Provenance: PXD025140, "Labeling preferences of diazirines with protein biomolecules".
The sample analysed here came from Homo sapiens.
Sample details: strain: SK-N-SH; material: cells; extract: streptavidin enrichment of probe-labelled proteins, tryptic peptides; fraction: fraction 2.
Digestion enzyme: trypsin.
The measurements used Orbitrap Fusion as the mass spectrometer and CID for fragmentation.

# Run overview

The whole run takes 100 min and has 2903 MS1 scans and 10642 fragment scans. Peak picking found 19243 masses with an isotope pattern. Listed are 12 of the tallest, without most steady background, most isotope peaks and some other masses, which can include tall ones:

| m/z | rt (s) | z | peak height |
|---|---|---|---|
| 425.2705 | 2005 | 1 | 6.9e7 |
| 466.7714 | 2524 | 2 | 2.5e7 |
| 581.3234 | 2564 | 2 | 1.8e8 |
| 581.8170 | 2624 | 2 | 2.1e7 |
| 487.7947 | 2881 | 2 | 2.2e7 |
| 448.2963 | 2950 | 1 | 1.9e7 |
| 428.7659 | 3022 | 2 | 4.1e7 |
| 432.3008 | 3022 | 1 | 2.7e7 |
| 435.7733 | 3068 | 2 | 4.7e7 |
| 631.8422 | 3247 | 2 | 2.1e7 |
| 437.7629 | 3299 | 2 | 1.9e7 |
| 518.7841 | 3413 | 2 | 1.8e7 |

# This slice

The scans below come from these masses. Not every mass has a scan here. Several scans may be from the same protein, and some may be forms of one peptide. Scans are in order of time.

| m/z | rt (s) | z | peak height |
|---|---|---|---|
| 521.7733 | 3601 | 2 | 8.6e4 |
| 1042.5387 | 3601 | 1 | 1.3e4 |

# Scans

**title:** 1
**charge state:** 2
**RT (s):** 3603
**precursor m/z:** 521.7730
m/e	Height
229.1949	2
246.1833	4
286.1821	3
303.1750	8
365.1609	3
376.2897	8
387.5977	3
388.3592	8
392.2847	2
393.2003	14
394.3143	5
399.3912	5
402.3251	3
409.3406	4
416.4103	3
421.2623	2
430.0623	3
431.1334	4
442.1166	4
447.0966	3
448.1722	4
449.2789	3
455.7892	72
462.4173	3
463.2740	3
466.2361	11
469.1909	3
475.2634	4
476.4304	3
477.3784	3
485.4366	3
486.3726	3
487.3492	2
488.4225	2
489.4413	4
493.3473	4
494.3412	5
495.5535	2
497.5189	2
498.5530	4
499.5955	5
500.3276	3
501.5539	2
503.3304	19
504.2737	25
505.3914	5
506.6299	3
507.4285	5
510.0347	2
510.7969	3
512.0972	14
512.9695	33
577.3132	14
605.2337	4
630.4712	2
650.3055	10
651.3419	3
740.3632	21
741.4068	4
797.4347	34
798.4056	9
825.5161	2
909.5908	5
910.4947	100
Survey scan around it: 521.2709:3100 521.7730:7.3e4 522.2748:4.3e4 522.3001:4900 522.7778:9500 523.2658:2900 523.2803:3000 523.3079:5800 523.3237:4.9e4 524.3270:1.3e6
Annotation: y3 303.1750; y4 466.2361; y6 650.3055; b3 577.3132; b4 740.3632; b5 797.4347; b6 910.4947
Candidates:
- (+229.16)-YPSYGLN (confidence 95%)
From: Kappa-casein (CSN3, P02668, Bos taurus), a common contaminant

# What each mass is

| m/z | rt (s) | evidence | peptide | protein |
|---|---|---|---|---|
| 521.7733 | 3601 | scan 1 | (+229.16)-YPSYGLN | CSN3 of Bos taurus, a contaminant |
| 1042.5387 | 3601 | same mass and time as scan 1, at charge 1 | (+229.16)-YPSYGLN | CSN3 of Bos taurus, a contaminant |